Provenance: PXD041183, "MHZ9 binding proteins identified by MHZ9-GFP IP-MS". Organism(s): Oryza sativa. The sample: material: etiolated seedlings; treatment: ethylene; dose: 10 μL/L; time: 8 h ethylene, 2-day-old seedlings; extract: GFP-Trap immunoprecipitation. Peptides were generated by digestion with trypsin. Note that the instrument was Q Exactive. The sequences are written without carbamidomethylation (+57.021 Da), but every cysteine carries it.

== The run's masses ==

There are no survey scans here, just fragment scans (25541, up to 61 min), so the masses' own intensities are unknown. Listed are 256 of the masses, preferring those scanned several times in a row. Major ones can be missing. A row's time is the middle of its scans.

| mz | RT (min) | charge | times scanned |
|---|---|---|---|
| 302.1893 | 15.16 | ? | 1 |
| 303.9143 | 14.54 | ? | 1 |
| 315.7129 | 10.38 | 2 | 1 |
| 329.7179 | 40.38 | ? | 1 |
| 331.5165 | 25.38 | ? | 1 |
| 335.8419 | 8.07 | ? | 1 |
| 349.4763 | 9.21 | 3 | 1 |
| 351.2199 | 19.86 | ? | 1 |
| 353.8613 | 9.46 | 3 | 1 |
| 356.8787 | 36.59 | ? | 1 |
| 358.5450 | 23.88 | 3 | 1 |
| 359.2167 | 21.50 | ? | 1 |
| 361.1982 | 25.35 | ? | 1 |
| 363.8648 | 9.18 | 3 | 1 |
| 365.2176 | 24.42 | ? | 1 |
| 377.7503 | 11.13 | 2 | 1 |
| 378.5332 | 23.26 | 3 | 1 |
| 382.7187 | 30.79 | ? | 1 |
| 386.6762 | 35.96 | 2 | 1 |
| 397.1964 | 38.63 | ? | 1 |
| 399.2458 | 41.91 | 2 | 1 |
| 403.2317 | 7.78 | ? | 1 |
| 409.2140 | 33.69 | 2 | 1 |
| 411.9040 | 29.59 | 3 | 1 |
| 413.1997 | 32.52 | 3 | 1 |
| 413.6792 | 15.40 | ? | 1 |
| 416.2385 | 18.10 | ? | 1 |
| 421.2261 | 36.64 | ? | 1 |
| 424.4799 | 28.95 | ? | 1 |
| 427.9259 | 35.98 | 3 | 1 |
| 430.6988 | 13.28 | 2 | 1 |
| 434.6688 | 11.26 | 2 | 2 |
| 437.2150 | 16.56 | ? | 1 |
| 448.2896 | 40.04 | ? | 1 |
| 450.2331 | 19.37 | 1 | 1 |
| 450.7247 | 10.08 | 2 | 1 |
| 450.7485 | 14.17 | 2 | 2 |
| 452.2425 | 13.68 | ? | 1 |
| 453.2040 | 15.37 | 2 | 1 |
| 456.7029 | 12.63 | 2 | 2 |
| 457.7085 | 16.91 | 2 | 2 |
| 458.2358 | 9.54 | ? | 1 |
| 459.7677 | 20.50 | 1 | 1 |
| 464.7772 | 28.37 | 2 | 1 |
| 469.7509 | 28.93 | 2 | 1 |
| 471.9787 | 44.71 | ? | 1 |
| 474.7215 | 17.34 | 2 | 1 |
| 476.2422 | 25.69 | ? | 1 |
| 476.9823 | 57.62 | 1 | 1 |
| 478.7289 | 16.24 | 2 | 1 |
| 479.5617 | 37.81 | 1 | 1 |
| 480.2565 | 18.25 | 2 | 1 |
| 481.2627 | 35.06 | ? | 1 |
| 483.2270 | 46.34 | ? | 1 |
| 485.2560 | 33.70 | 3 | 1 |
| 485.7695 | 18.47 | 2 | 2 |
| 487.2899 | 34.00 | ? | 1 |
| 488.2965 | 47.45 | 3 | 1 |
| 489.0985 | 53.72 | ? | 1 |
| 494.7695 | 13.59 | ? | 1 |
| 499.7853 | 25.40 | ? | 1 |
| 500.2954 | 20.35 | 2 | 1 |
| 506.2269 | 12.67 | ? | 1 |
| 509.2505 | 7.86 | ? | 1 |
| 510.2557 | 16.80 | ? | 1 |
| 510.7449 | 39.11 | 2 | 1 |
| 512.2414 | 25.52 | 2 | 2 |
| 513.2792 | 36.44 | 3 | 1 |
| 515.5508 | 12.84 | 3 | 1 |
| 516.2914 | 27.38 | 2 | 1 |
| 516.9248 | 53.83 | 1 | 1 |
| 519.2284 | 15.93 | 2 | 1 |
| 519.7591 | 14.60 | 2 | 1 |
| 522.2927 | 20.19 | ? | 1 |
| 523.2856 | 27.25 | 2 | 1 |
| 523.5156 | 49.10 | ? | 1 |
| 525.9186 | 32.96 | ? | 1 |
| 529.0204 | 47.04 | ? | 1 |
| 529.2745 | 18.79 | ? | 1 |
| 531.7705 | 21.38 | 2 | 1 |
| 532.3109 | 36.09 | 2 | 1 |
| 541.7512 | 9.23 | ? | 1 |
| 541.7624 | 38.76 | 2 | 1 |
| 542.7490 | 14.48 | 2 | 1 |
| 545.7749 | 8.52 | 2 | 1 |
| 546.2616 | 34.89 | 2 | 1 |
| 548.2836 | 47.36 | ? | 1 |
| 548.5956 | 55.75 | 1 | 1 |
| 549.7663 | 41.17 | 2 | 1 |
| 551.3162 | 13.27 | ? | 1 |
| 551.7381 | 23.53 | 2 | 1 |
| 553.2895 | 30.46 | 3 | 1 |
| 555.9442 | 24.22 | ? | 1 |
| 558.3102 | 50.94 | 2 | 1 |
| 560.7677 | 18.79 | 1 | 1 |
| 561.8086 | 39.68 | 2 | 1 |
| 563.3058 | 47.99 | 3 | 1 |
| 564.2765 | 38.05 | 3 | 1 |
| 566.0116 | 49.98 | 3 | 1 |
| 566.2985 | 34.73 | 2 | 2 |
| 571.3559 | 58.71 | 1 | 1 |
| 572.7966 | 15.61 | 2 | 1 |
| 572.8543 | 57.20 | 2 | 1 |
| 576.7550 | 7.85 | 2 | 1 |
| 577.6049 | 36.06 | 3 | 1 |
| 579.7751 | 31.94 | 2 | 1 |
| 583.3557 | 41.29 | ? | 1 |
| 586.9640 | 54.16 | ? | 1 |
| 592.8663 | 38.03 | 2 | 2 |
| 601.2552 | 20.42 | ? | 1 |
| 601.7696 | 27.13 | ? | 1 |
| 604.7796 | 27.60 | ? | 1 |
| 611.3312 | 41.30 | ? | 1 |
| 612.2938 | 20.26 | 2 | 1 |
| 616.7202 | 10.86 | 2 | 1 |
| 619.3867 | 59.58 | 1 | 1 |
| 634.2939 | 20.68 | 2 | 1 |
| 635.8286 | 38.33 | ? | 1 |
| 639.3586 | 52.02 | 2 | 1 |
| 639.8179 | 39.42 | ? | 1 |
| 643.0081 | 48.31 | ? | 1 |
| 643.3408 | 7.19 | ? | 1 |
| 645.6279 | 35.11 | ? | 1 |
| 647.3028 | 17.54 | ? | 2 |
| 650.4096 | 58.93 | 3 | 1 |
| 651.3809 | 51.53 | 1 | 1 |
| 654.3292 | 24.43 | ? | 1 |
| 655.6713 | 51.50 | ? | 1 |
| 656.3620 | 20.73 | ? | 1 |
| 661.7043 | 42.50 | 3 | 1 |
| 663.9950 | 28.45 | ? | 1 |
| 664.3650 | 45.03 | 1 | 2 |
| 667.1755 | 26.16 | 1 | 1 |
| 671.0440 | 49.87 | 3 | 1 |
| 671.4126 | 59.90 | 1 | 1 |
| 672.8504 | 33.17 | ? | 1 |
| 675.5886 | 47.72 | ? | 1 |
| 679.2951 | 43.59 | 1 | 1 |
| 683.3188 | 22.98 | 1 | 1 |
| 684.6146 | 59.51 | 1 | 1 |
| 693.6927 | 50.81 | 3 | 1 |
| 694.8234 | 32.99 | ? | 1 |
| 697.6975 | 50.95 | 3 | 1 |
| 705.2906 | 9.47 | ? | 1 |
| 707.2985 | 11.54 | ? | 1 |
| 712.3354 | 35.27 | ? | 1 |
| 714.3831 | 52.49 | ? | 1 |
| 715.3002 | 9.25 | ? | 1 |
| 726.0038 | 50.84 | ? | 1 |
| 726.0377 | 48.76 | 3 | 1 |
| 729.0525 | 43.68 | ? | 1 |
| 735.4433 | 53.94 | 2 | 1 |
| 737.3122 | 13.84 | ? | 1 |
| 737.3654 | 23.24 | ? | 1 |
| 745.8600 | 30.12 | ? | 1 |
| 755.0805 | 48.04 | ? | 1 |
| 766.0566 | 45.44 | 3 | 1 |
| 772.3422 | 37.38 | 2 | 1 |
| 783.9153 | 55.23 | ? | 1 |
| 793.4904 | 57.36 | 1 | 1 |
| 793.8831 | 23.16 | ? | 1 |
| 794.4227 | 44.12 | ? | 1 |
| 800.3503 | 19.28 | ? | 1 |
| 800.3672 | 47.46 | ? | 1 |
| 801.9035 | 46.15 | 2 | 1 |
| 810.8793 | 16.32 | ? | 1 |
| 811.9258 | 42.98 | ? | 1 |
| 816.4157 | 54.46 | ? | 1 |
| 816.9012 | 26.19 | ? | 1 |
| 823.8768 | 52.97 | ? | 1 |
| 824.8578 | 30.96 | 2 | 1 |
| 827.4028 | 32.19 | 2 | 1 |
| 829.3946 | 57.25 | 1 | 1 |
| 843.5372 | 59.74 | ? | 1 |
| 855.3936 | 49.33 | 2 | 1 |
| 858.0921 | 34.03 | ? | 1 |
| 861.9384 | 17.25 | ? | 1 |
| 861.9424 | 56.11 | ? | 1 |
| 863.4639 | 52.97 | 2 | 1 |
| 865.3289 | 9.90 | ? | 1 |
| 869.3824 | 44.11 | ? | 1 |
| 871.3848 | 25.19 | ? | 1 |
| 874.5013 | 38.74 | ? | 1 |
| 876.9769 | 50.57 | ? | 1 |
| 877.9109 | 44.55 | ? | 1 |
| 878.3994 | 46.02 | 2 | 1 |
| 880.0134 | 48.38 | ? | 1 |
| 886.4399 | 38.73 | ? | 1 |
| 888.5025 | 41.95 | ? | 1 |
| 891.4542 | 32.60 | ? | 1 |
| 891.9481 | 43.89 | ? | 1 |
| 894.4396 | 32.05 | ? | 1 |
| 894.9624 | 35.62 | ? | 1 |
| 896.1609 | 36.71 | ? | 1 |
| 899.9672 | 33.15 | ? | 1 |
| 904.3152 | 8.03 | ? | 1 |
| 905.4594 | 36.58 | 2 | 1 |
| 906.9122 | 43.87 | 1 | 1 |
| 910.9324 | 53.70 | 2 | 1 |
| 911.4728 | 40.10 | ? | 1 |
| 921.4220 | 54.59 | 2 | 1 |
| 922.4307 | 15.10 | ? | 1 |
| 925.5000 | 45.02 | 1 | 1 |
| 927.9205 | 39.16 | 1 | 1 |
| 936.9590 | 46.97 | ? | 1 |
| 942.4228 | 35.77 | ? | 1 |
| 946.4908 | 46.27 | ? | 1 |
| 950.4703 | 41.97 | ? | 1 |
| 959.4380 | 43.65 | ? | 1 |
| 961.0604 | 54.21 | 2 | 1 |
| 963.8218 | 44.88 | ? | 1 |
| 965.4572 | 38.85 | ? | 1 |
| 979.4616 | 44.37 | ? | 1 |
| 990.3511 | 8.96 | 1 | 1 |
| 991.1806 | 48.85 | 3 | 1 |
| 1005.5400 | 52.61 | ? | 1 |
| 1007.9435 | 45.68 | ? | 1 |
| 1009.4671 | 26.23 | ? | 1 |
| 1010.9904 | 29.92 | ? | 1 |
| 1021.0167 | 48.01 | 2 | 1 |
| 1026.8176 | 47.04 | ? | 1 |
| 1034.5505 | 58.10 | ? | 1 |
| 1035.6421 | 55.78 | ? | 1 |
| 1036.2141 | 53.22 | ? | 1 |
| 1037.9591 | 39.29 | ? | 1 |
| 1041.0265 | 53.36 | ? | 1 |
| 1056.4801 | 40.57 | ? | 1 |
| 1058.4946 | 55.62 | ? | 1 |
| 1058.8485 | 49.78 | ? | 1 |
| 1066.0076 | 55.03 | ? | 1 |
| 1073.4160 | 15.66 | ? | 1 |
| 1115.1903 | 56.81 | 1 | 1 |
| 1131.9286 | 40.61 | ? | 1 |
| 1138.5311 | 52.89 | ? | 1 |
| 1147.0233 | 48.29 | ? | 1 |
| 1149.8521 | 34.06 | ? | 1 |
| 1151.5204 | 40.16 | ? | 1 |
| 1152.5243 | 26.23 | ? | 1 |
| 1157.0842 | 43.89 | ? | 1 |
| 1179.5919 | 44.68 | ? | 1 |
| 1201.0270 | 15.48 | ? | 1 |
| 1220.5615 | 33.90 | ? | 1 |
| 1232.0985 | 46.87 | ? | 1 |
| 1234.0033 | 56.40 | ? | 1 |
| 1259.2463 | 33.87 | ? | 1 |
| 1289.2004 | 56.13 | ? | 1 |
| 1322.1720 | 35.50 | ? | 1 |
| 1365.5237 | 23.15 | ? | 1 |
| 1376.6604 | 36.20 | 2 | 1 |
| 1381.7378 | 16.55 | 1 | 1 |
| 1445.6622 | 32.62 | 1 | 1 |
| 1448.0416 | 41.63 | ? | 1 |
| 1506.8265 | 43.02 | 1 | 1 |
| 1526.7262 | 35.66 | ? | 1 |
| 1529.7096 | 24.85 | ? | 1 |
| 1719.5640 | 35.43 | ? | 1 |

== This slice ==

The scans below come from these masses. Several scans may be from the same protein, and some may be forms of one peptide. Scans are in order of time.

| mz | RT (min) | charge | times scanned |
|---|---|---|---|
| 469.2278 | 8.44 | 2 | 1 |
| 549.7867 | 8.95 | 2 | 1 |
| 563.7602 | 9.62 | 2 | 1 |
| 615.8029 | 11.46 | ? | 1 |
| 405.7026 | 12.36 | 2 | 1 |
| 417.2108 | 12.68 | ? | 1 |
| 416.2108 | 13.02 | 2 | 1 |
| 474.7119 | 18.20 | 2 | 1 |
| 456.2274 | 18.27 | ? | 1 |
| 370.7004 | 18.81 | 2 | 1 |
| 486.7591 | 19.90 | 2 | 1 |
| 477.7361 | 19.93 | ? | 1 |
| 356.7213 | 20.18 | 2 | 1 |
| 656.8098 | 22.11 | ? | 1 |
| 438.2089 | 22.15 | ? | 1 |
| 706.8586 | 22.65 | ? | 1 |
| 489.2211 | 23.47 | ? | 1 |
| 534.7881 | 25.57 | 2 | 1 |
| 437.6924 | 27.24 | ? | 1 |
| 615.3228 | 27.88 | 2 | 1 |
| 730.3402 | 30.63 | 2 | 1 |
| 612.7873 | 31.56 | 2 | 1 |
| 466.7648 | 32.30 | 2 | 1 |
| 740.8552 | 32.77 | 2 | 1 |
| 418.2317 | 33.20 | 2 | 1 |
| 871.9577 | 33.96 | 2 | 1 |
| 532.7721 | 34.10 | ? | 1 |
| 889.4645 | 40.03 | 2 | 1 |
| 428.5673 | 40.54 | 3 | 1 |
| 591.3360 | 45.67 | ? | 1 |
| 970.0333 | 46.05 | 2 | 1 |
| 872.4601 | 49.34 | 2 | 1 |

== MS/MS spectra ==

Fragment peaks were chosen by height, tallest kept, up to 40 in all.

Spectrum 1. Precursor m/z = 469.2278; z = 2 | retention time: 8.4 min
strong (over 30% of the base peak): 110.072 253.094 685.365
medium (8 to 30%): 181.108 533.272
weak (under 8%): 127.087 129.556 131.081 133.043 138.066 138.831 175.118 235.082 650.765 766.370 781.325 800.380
Suggested sequence: HDPTTPNR
Chance of being right: 90%
Interpreted peaks: 175.118 is y1, 685.365 is y6, 800.380 is y7, 253.094 is b2, 235.082 is b2-H2O, 110.072 is imm(H)

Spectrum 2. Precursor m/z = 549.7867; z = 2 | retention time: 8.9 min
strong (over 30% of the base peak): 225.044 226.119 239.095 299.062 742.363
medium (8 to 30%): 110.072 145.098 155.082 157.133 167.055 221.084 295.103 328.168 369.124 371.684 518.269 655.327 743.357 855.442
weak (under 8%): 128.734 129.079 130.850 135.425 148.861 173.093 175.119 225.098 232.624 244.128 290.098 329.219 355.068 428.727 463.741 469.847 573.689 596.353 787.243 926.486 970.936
Suggested sequence: ATAISHGNTAR
Chance of being right: 99%
Interpreted peaks: 175.119 is y1, 518.269 is y5, 655.327 is y6, 328.168 is y6^2, 742.363 is y7, 371.684 is y7^2, 855.442 is y8, 926.486 is y9, 463.741 is y9^2, 173.093 is b2, 244.128 is b3, 155.082 is b2-H2O, 226.119 is b3-H2O, 145.098 is a2, 225.098 is internal-SH, 110.072 is imm(H)

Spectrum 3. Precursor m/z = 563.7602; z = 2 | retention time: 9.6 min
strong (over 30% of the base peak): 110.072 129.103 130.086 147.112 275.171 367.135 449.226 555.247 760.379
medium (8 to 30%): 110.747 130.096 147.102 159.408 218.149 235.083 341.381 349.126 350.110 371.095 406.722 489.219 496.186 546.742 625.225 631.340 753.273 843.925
Suggested sequence: DNHEEAGVGAK
Chance of being right: 99%
Interpreted peaks: 147.112 is y1, 218.149 is y2, 275.171 is y3, 631.340 is y7, 760.379 is y8, 449.226 is y9^2, 367.135 is b3, 496.186 is b4, 625.225 is b5, 753.273 is b7, 129.103 is y1-H2O, 130.086 is y1-NH3, 349.126 is b3-H2O, 350.110 is b3-NH3, 555.247 is precursor-NH3^2, 110.072 is imm(H)

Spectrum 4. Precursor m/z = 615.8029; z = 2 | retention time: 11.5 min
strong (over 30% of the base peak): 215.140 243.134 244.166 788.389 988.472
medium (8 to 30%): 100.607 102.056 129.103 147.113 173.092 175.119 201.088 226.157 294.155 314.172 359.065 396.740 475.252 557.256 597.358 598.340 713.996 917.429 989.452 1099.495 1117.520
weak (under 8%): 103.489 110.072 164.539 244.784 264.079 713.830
Suggested sequence: IEAEGQQSGSPK
Chance of being right: 99%
Interpreted peaks: 147.113 is y1, 244.166 is y2, 475.252 is y5, 788.389 is y8, 917.429 is y9, 988.472 is y10, 1117.520 is y11, 243.134 is b2, 314.172 is b3, 129.103 is y1-H2O, 226.157 is y2-H2O, 1099.495 is y11-H2O, 215.140 is a2, 173.092 is internal-EA-CO, 201.088 is internal-EA, 102.056 is imm(E)

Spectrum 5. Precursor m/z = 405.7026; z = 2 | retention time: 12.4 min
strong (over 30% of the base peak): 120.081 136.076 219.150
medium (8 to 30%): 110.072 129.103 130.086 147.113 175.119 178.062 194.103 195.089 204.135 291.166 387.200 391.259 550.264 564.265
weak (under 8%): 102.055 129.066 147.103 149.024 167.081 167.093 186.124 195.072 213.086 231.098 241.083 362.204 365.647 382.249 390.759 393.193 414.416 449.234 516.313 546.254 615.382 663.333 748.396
Suggested sequence: FVDSASGK
Chance of being right: 99%
Interpreted peaks: 147.113 is y1, 204.135 is y2, 291.166 is y3, 362.204 is y4, 449.234 is y5, 564.265 is y6, 663.333 is y7, 129.103 is y1-H2O, 130.086 is y1-NH3, 186.124 is y2-H2O, 546.254 is y6-H2O, 219.150 is a2, 120.081 is imm(F)

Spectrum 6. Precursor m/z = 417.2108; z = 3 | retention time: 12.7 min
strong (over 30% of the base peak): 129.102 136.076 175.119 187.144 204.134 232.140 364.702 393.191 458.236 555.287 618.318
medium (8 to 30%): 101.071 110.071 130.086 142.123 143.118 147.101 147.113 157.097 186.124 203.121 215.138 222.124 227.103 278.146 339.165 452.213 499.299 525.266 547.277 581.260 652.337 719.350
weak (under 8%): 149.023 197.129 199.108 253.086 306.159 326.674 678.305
Suggested sequence: QDKPEPPPEGR
Chance of being right: 99%
Interpreted peaks: 175.119 is y1, 232.140 is y2, 458.236 is y4, 555.287 is y5, 278.146 is y5^2, 652.337 is y6, 326.674 is y6^2, 452.213 is b4-NH3, 581.260 is b5-NH3, 678.305 is b6-NH3, 339.165 is b6-H2O^2, 101.071 is a1

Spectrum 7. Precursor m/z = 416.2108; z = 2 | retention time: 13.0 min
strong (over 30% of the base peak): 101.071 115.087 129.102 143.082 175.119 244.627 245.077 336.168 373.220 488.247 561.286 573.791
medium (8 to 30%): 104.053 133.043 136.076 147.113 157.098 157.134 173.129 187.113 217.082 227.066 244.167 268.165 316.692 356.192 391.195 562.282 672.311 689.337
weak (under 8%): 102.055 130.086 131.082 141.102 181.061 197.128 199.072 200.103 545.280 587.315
Suggested sequence: AAQGMPTR
Chance of being right: 70%
Interpreted peaks: 175.119 is y1, 373.220 is y3, 561.286 is y5, 689.337 is y6, 143.082 is b2, 356.192 is y3-NH3, 672.311 is y6-NH3, 336.168 is y6-H2O^2, 115.087 is a2, 101.071 is imm(Q), 104.053 is imm(M)

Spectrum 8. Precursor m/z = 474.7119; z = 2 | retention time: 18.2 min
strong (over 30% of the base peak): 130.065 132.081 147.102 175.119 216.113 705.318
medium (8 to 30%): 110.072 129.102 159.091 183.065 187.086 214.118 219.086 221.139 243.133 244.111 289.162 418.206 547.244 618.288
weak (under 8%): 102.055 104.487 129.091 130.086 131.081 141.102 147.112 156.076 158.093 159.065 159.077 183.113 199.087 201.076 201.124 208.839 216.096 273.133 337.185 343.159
Suggested sequence: GWSAEENR
Chance of being right: 95%
Interpreted peaks: 175.119 is y1, 289.162 is y2, 418.206 is y3, 547.244 is y4, 618.288 is y5, 705.318 is y6, 244.111 is b2, 158.093 is y1-NH3, 216.113 is a2, 102.055 is imm(E), 159.091 is imm(W)

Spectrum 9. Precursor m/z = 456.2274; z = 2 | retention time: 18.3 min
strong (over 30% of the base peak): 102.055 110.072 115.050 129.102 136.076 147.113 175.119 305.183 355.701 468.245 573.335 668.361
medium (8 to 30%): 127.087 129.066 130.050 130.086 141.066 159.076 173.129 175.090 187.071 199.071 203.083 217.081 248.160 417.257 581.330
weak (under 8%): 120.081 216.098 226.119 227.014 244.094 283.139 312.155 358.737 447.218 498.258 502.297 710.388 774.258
Suggested sequence: GGESIYGTK
Chance of being right: 99%
Interpreted peaks: 147.113 is y1, 248.160 is y2, 305.183 is y3, 468.245 is y4, 581.330 is y5, 668.361 is y6, 115.050 is b2, 244.094 is b3, 129.102 is y1-H2O, 130.086 is y1-NH3, 216.098 is a3, 447.218 is precursor-H2O^2, 141.066 is internal-GT-H2O, 159.076 is internal-GT, 187.071 is internal-GE, 199.071 is internal-ES-H2O, 217.081 is internal-ES, 102.055 is imm(E), 136.076 is imm(Y)

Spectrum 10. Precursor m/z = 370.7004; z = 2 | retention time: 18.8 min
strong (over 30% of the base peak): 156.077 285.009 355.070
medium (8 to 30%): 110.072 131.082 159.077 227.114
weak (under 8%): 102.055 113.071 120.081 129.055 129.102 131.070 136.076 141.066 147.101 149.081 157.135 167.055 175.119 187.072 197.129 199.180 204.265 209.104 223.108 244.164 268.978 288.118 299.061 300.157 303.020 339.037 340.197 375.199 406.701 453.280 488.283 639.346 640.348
Suggested sequence: TGELIAH
Chance of being right: 99%
Interpreted peaks: 156.077 is y1, 227.114 is y2, 340.197 is y3, 453.280 is y4, 639.346 is y6, 159.077 is b2, 288.118 is b3, 209.104 is y2-H2O, 141.066 is b2-H2O, 131.082 is a2, 300.157 is internal-GEL, 102.055 is imm(E), 110.072 is imm(H)

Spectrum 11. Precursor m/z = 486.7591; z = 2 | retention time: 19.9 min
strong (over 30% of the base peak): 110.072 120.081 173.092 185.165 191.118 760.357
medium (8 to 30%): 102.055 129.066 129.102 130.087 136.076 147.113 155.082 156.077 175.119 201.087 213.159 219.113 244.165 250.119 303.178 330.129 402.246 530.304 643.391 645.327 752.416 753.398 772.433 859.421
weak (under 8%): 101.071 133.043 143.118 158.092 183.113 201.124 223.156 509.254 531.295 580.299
Suggested sequence: AEELQVQR
Chance of being right: 95%
Interpreted peaks: 175.119 is y1, 303.178 is y2, 402.246 is y3, 530.304 is y4, 643.391 is y5, 772.433 is y6, 201.087 is b2, 330.129 is b3, 158.092 is y1-NH3, 173.092 is a2, 101.071 is imm(Q), 102.055 is imm(E)

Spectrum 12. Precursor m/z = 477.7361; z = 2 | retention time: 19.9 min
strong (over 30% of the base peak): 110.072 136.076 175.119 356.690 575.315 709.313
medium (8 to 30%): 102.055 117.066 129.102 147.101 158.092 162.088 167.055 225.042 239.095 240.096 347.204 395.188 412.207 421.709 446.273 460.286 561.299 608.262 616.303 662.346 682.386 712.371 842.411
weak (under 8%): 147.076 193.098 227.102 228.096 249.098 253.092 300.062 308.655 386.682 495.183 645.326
Suggested sequence: (+42.01)-AEHDLTAR
Chance of being right: 99%
Interpreted peaks: 175.119 is y1, 347.204 is y3, 460.286 is y4, 575.315 is y5, 712.371 is y6, 356.690 is y6^2, 495.183 is b4, 608.262 is b5, 709.313 is b6, 158.092 is y1-NH3, 412.207 is y7-H2O^2, 253.092 is internal-HD, 102.055 is imm(E), 110.072 is imm(H)

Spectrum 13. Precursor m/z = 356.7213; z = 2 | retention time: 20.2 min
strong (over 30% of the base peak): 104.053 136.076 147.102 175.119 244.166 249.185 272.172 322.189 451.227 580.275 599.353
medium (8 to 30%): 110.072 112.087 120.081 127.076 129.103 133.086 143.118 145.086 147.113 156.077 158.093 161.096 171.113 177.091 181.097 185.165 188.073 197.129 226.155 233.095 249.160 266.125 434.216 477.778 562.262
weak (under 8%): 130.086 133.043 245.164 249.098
Suggested sequence: IGLGQPK
Chance of being right: 90%
Interpreted peaks: 147.113 is y1, 244.166 is y2, 599.353 is y6, 171.113 is b2, 129.103 is y1-H2O, 130.086 is y1-NH3, 226.155 is y2-H2O, 143.118 is a2

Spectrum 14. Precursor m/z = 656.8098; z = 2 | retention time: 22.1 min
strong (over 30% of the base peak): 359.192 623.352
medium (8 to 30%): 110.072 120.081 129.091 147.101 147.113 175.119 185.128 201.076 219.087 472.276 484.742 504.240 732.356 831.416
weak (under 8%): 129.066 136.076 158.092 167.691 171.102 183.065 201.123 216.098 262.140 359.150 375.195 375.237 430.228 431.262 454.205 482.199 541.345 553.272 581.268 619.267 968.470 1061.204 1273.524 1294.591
Suggested sequence: GASEHVLDEAER
Chance of being right: 99%
Interpreted peaks: 175.119 is y1, 375.195 is y3, 504.240 is y4, 619.267 is y5, 732.356 is y6, 831.416 is y7, 968.470 is y8, 484.742 is y8^2, 129.066 is b2, 216.098 is b3, 482.199 is b5, 581.268 is b6, 158.092 is y1-NH3, 454.205 is a5, 553.272 is a6, 110.072 is imm(H)

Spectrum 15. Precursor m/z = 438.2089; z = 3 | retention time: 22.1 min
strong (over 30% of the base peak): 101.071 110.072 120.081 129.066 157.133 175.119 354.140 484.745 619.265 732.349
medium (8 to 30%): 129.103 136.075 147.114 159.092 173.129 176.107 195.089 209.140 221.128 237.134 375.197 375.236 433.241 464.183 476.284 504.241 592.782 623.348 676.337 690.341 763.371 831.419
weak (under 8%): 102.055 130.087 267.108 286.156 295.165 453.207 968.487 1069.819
The same neutral mass as scan 14, in a different charge state and at about the same time. Recurring here: that scan's y1, y3, y4, y5, y6, y7, y8 and y8^2.
Suggested sequence: GASEHVLDEAER
Chance of being right: 99%
Interpreted peaks: 175.119 is y1, 375.197 is y3, 504.241 is y4, 619.265 is y5, 732.349 is y6, 831.419 is y7, 968.487 is y8, 484.745 is y8^2, 592.782 is y10^2, 129.066 is b2, 286.156 is y2-H2O, 464.183 is b5-H2O, 676.337 is b7-H2O, 101.071 is a2, 209.140 is internal-HV-CO, 237.134 is internal-HV, 267.108 is internal-EH, 354.140 is internal-SEH, 453.207 is internal-SEHV, 102.055 is imm(E), 110.072 is imm(H)

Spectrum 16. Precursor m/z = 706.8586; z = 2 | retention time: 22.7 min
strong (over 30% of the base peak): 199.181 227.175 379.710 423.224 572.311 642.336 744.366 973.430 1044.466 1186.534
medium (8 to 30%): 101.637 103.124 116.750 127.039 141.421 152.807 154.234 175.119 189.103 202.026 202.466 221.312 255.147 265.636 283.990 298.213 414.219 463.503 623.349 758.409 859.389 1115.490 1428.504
Suggested sequence: LIAAAGGDGDASAAPR
Chance of being right: 99%
Interpreted peaks: 175.119 is y1, 572.311 is y6, 744.366 is y8, 859.389 is y9, 973.430 is y11, 1044.466 is y12, 1115.490 is y13, 1186.534 is y14, 227.175 is b2, 298.213 is b3, 255.147 is y2-NH3, 199.181 is a2

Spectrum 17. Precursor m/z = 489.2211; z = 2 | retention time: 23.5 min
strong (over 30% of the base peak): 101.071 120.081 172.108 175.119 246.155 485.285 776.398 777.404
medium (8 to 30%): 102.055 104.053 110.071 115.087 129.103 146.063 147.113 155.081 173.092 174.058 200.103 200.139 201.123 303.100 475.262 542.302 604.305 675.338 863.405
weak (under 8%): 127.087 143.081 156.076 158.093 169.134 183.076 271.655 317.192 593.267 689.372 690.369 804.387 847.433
Suggested sequence: (+42.01)-MEAESAAAR
Chance of being right: 99%
Interpreted peaks: 175.119 is y1, 246.155 is y2, 317.192 is y3, 475.262 is y5, 604.305 is y6, 675.338 is y7, 804.387 is y8, 174.058 is b1, 303.100 is b2, 158.093 is y1-NH3, 146.063 is a1, 102.055 is imm(E), 104.053 is imm(M)

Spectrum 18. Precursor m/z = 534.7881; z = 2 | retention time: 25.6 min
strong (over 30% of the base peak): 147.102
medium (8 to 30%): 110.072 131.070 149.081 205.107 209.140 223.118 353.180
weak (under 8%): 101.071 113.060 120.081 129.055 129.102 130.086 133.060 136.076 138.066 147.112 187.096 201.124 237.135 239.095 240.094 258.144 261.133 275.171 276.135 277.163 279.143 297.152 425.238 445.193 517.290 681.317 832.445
Suggested sequence: HVSLEDIQK
Chance of being right: 99%
Interpreted peaks: 147.112 is y1, 275.171 is y2, 832.445 is y7, 237.135 is b2, 681.317 is b6, 129.102 is y1-H2O, 130.086 is y1-NH3, 258.144 is y2-NH3, 209.140 is a2, 101.071 is imm(Q), 110.072 is imm(H)

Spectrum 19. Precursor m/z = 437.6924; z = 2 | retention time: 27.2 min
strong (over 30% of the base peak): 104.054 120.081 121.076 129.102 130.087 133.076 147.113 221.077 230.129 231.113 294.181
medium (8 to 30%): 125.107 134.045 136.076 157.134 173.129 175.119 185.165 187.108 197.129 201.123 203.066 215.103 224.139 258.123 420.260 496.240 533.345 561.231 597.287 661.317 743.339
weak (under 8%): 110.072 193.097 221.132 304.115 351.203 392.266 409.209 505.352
Suggested sequence: MGYGDGFK
Chance of being right: 99%
Interpreted peaks: 147.113 is y1, 294.181 is y2, 351.203 is y3, 743.339 is y7, 129.102 is y1-H2O, 130.087 is y1-NH3, 104.054 is imm(M), 120.081 is imm(F), 136.076 is imm(Y)

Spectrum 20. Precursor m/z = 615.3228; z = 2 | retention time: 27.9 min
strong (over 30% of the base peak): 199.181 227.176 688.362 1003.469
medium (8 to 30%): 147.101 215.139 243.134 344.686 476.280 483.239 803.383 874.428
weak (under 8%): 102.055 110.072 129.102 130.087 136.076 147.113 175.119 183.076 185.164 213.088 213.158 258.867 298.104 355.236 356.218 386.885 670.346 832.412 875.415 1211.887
Suggested sequence: LLEADPDTTVR
Chance of being right: 99%
Interpreted peaks: 175.119 is y1, 476.280 is y4, 688.362 is y6, 344.686 is y6^2, 803.383 is y7, 874.428 is y8, 1003.469 is y9, 227.176 is b2, 356.218 is b3, 670.346 is y6-H2O, 199.181 is a2, 213.088 is internal-DP, 215.139 is internal-LE-CO, 243.134 is internal-LE, 102.055 is imm(E)

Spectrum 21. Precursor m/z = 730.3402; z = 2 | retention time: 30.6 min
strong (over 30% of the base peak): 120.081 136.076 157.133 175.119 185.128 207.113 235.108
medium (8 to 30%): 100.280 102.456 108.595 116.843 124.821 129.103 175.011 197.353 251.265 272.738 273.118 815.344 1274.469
Suggested sequence: unknown

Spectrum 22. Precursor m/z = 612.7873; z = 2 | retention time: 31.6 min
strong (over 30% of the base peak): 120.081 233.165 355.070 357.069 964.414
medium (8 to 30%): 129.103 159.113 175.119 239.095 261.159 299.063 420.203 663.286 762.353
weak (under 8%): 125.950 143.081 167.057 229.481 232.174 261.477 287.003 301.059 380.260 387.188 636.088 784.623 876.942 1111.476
Suggested sequence: IFSDVQDNMR
Chance of being right: 99%
Interpreted peaks: 175.119 is y1, 420.203 is y3, 663.286 is y5, 762.353 is y6, 964.414 is y8, 1111.476 is y9, 261.159 is b2, 233.165 is a2, 120.081 is imm(F)

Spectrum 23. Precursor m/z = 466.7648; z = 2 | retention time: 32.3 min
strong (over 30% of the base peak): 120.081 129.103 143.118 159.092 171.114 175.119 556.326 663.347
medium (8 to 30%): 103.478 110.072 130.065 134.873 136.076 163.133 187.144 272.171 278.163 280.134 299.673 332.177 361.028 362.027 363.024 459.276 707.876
Suggested sequence: unidentified

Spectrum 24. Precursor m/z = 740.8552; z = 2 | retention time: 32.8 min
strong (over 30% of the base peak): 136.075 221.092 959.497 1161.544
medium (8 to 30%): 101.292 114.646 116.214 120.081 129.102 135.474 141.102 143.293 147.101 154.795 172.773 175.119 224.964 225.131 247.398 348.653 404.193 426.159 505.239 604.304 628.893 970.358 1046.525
Suggested sequence: YGVDSGANLVTGGDR
Chance of being right: 99%
Interpreted peaks: 175.119 is y1, 404.193 is y4, 505.239 is y5, 604.304 is y6, 959.497 is y10, 1046.525 is y11, 1161.544 is y12, 221.092 is b2, 136.075 is imm(Y)

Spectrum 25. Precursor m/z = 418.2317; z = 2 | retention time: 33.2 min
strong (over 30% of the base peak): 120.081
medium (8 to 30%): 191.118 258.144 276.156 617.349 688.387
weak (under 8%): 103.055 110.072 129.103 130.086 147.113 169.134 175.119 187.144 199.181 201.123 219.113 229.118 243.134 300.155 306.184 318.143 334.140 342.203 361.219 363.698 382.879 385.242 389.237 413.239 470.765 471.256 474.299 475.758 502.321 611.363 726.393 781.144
Suggested sequence: FADLIEK
Chance of being right: 99%
Interpreted peaks: 147.113 is y1, 276.156 is y2, 389.237 is y3, 502.321 is y4, 617.349 is y5, 688.387 is y6, 219.113 is b2, 334.140 is b3, 129.103 is y1-H2O, 130.086 is y1-NH3, 258.144 is y2-H2O, 191.118 is a2, 201.123 is internal-DL-CO, 229.118 is internal-DL, 243.134 is internal-IE, 300.155 is internal-ADL, 342.203 is internal-DLI, 413.239 is internal-ADLI, 120.081 is imm(F)

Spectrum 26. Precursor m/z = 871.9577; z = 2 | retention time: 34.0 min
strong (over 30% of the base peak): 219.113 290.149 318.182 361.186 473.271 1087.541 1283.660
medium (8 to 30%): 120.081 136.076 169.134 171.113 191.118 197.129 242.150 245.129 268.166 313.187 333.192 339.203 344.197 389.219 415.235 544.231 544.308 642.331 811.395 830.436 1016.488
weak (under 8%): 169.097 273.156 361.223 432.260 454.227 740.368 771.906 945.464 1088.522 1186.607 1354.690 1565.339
Suggested sequence: FAVAAPVAADSGAAAPSAAK
Chance of being right: 99%
Interpreted peaks: 473.271 is y5, 544.308 is y6, 830.436 is y10, 945.464 is y11, 1087.541 is y13, 1186.607 is y14, 1283.660 is y15, 642.331 is y15^2, 1354.690 is y16, 219.113 is b2, 318.182 is b3, 389.219 is b4, 191.118 is a2, 361.223 is a4, 169.097 is internal-AP, 169.134 is internal-PV-CO, 171.113 is internal-AV, 197.129 is internal-PV, 242.150 is internal-AVA, 268.166 is internal-APV, 313.187 is internal-AVAA, 339.203 is internal-VAAP, 454.227 is internal-PVAAD, 120.081 is imm(F)

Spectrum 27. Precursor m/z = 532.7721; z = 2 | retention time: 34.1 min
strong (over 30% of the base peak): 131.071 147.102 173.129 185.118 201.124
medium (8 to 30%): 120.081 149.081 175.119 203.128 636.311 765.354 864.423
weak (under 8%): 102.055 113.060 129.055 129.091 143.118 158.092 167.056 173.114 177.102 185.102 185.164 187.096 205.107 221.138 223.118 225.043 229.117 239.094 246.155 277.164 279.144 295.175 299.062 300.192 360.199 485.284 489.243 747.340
Suggested sequence: SLVEFENAR
Chance of being right: 99%
Interpreted peaks: 175.119 is y1, 246.155 is y2, 360.199 is y3, 489.243 is y4, 636.311 is y5, 765.354 is y6, 864.423 is y7, 201.124 is b2, 300.192 is b3, 158.092 is y1-NH3, 747.340 is y6-H2O, 173.129 is a2, 229.117 is internal-VE, 102.055 is imm(E), 120.081 is imm(F)

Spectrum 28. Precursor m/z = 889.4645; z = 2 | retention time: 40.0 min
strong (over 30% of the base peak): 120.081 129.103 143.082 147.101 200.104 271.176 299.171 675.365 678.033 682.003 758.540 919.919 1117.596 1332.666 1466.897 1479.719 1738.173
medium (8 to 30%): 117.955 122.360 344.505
Suggested sequence: AAGVFTNNLNTANTLTR
Chance of being right: 90%
Interpreted peaks: 675.365 is y6, 1117.596 is y10, 1332.666 is y12, 143.082 is b2, 200.104 is b3, 299.171 is b4, 271.176 is a4, 120.081 is imm(F)

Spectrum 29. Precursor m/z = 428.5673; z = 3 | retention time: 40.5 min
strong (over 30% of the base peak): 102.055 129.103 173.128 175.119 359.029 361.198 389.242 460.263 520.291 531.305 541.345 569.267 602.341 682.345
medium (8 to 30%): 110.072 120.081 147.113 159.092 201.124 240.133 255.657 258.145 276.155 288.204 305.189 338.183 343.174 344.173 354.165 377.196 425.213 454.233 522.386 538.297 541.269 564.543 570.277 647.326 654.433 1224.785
Suggested sequence: TVHSLVEELEK
Chance of being right: 99%
Interpreted peaks: 147.113 is y1, 276.155 is y2, 389.242 is y3, 647.326 is y5, 201.124 is b2, 338.183 is b3, 425.213 is b4, 538.297 is b5, 129.103 is y1-H2O, 258.145 is y2-H2O, 520.291 is b5-H2O, 173.128 is a2, 102.055 is imm(E), 110.072 is imm(H)
Looks chimeric with: DARPELAAVWR (3+), giving 175.119 is y1, 343.174 is b3, 361.198 is y2, 460.263 is y3, 531.305 is y4, 569.267 is b5, 602.341 is y5

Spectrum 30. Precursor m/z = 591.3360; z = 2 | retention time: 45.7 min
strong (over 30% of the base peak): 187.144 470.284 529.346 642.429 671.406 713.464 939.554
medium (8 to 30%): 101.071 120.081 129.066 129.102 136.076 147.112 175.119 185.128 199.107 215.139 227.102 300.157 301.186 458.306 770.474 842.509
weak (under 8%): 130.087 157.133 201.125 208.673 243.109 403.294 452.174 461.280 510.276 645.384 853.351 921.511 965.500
Suggested sequence: GANPEALAALVR
Chance of being right: 99%
Interpreted peaks: 175.119 is y1, 458.306 is y4, 529.346 is y5, 642.429 is y6, 713.464 is y7, 842.509 is y8, 939.554 is y9, 470.284 is y9^2, 129.066 is b2, 243.109 is b3, 461.280 is y9-H2O^2, 452.174 is b5-NH3, 101.071 is a2, 157.133 is internal-AL-CO, 185.128 is internal-AL, 199.107 is internal-PE-CO, 227.102 is internal-PE

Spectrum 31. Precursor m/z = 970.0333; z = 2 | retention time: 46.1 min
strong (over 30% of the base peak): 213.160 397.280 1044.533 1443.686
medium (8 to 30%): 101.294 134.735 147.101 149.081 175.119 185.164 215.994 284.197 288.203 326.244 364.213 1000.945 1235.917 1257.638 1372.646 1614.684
Suggested sequence: VLIAVADNVGSNQLQEIR
Chance of being right: 90%
Interpreted peaks: 175.119 is y1, 288.203 is y2, 1044.533 is y9, 213.160 is b2, 326.244 is b3, 397.280 is b4, 185.164 is a2, 284.197 is internal-IAV

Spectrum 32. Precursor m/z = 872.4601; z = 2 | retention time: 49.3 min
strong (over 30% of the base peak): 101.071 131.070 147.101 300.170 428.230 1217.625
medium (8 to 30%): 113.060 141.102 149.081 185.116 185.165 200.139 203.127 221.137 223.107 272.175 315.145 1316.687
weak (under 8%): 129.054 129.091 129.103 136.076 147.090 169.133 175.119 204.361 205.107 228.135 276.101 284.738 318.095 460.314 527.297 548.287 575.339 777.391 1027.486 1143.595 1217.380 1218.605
Suggested sequence: LWQVPETLSDDVLTK
Chance of being right: 90%
Interpreted peaks: 460.314 is y4, 575.339 is y5, 777.391 is y7, 1217.625 is y11, 1316.687 is y12, 300.170 is b2, 428.230 is b3, 527.297 is b4, 129.103 is y1-H2O, 272.175 is a2, 318.095 is internal-SDD, 101.071 is imm(Q)

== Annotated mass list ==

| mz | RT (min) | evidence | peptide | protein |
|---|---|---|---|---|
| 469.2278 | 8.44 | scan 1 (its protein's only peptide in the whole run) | HDPTTPNR | MSRA4 (rests on one peptide) |
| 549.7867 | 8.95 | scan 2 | ATAISHGNTAR | Os08g0200100 |
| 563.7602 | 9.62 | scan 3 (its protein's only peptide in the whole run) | DNHEEAGVGAK | RNA polymerase II subunit A C-terminal domain phosphatase SSU72 (A3CFB2) (rests on one peptide) |
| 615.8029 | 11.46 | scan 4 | IEAEGQQSGSPK | Peptidyl-prolyl cis-trans isomerase (A0A0P0X163) |
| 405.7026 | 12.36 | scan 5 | FVDSASGK | Aldehyde dehydrogenase ALDH2b (A3BAJ7) |
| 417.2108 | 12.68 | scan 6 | QDKPEPPPEGR | APX2 |
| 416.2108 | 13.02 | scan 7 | AAQGMPTR (uncertain) | T-complex protein 1 subunit alpha (Q7FAT6), if the peptide is right |
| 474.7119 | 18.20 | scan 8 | GWSAEENR | Os08g0200100 (or a close relative) |
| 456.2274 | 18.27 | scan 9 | GGESIYGTK | Peptidyl-prolyl cis-trans isomerase (A0A0P0X163) |
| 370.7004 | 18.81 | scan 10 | TGELIAH | Aldehyde dehydrogenase ALDH2b (A3BAJ7) |
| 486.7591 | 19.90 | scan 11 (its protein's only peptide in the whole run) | AEELQVQR | Os05g0160100 protein (Q6ATC3) (rests on one peptide) |
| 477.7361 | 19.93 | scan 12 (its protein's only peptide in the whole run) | (+42.01)-AEHDLTAR | Eukaryotic translation initiation factor 3 subunit E (B9FW79) (rests on one peptide) |
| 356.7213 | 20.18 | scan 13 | IGLGQPK | T-complex protein 1 subunit beta (B9FLJ6) |
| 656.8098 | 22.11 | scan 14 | GASEHVLDEAER | T-complex protein 1 subunit beta (B9FLJ6) |
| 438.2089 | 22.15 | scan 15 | GASEHVLDEAER | T-complex protein 1 subunit beta (B9FLJ6) |
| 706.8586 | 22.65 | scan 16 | LIAAAGGDGDASAAPR | TBCC domain-containing protein 1 (Q0DAY2) |
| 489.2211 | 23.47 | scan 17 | (+42.01)-MEAESAAAR | Os03g0824000 protein (Q0DM77) |
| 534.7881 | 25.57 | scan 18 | HVSLEDIQK | TBCC domain-containing protein 1 (Q0DAY2) |
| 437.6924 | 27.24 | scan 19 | MGYGDGFK | Os01g0338000 protein (Q93W16) |
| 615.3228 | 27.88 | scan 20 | LLEADPDTTVR | Os08g0200100 |
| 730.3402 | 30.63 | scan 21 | unknown | - |
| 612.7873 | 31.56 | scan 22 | IFSDVQDNMR | Aldehyde dehydrogenase ALDH2b (A3BAJ7) |
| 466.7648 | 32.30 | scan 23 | unknown | - |
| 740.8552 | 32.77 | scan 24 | YGVDSGANLVTGGDR | Aldehyde dehydrogenase ALDH2b (A3BAJ7) |
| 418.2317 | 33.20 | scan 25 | FADLIEK | Aldehyde dehydrogenase ALDH2b (A3BAJ7) |
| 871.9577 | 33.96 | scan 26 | FAVAAPVAADSGAAAPSAAK | 60SP0 |
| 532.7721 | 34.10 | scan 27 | SLVEFENAR | 60 kDa chaperonin alpha subunit (Q7X9A7) |
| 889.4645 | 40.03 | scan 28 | AAGVFTNNLNTANTLTR | Aldehyde dehydrogenase ALDH2b (A3BAJ7) |
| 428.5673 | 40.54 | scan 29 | TVHSLVEELEK | 60 kDa chaperonin alpha subunit (Q7X9A7) |
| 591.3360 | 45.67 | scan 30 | GANPEALAALVR | Os03g0824000 protein (Q0DM77) |
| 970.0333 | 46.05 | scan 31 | VLIAVADNVGSNQLQEIR | 60SP0 |
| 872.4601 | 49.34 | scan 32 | LWQVPETLSDDVLTK | NAD(P)H dehydrogenase (quinone) (B9FZ00) |

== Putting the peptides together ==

- Scans 2, 8 and 20: 3 peptides of Acyl-[acyl-carrier-protein] desaturase 7, chloroplastic (Os08g0200100, Q6Z1I5). These scans cover residues 171-178, 231-241 and 276-286 of its 404 residues. 1 of the peptides could also come from a close relative.
- Scans 4 and 9: 2 peptides of Peptidyl-prolyl cis-trans isomerase (P0655A07.5-2, A0A0P0X163). These scans cover residues 133-141 and 201-212 of its 225 residues.
- Scans 5, 10, 22, 24, 25 and 28: 6 peptides of Aldehyde dehydrogenase ALDH2b (Os06g0270900, A3BAJ7). These scans cover residues 77-84, 93-99, 139-145, 407-421, 433-442 and 476-492 of its 549 residues.
- Scans 13, 14 and 15: 2 peptides of T-complex protein 1 subunit beta (OsJ_19499, B9FLJ6). These scans cover residues 218-224 and 371-382 of its 526 residues.
- Scans 16 and 18: 2 peptides of TBCC domain-containing protein 1 (Os06g0614300, Q0DAY2). These scans cover residues 68-83 and 531-539 of its 581 residues.
- Scans 17 and 30: 2 peptides of Os03g0824000 protein (OSJNBb0081B07.7, Q0DM77). These scans cover residues 1-9 and 44-55 of its 95 residues.
- Scans 26 and 31: 2 peptides of Large ribosomal subunit protein uL10 (60SP0, P41095). These scans cover residues 28-45 and 278-297 of its 319 residues.
- Scans 27 and 29: 2 peptides of 60 kDa chaperonin alpha subunit (LOC_Os03g64210, Q7X9A7). These scans cover residues 163-173 and 251-259 of its 584 residues.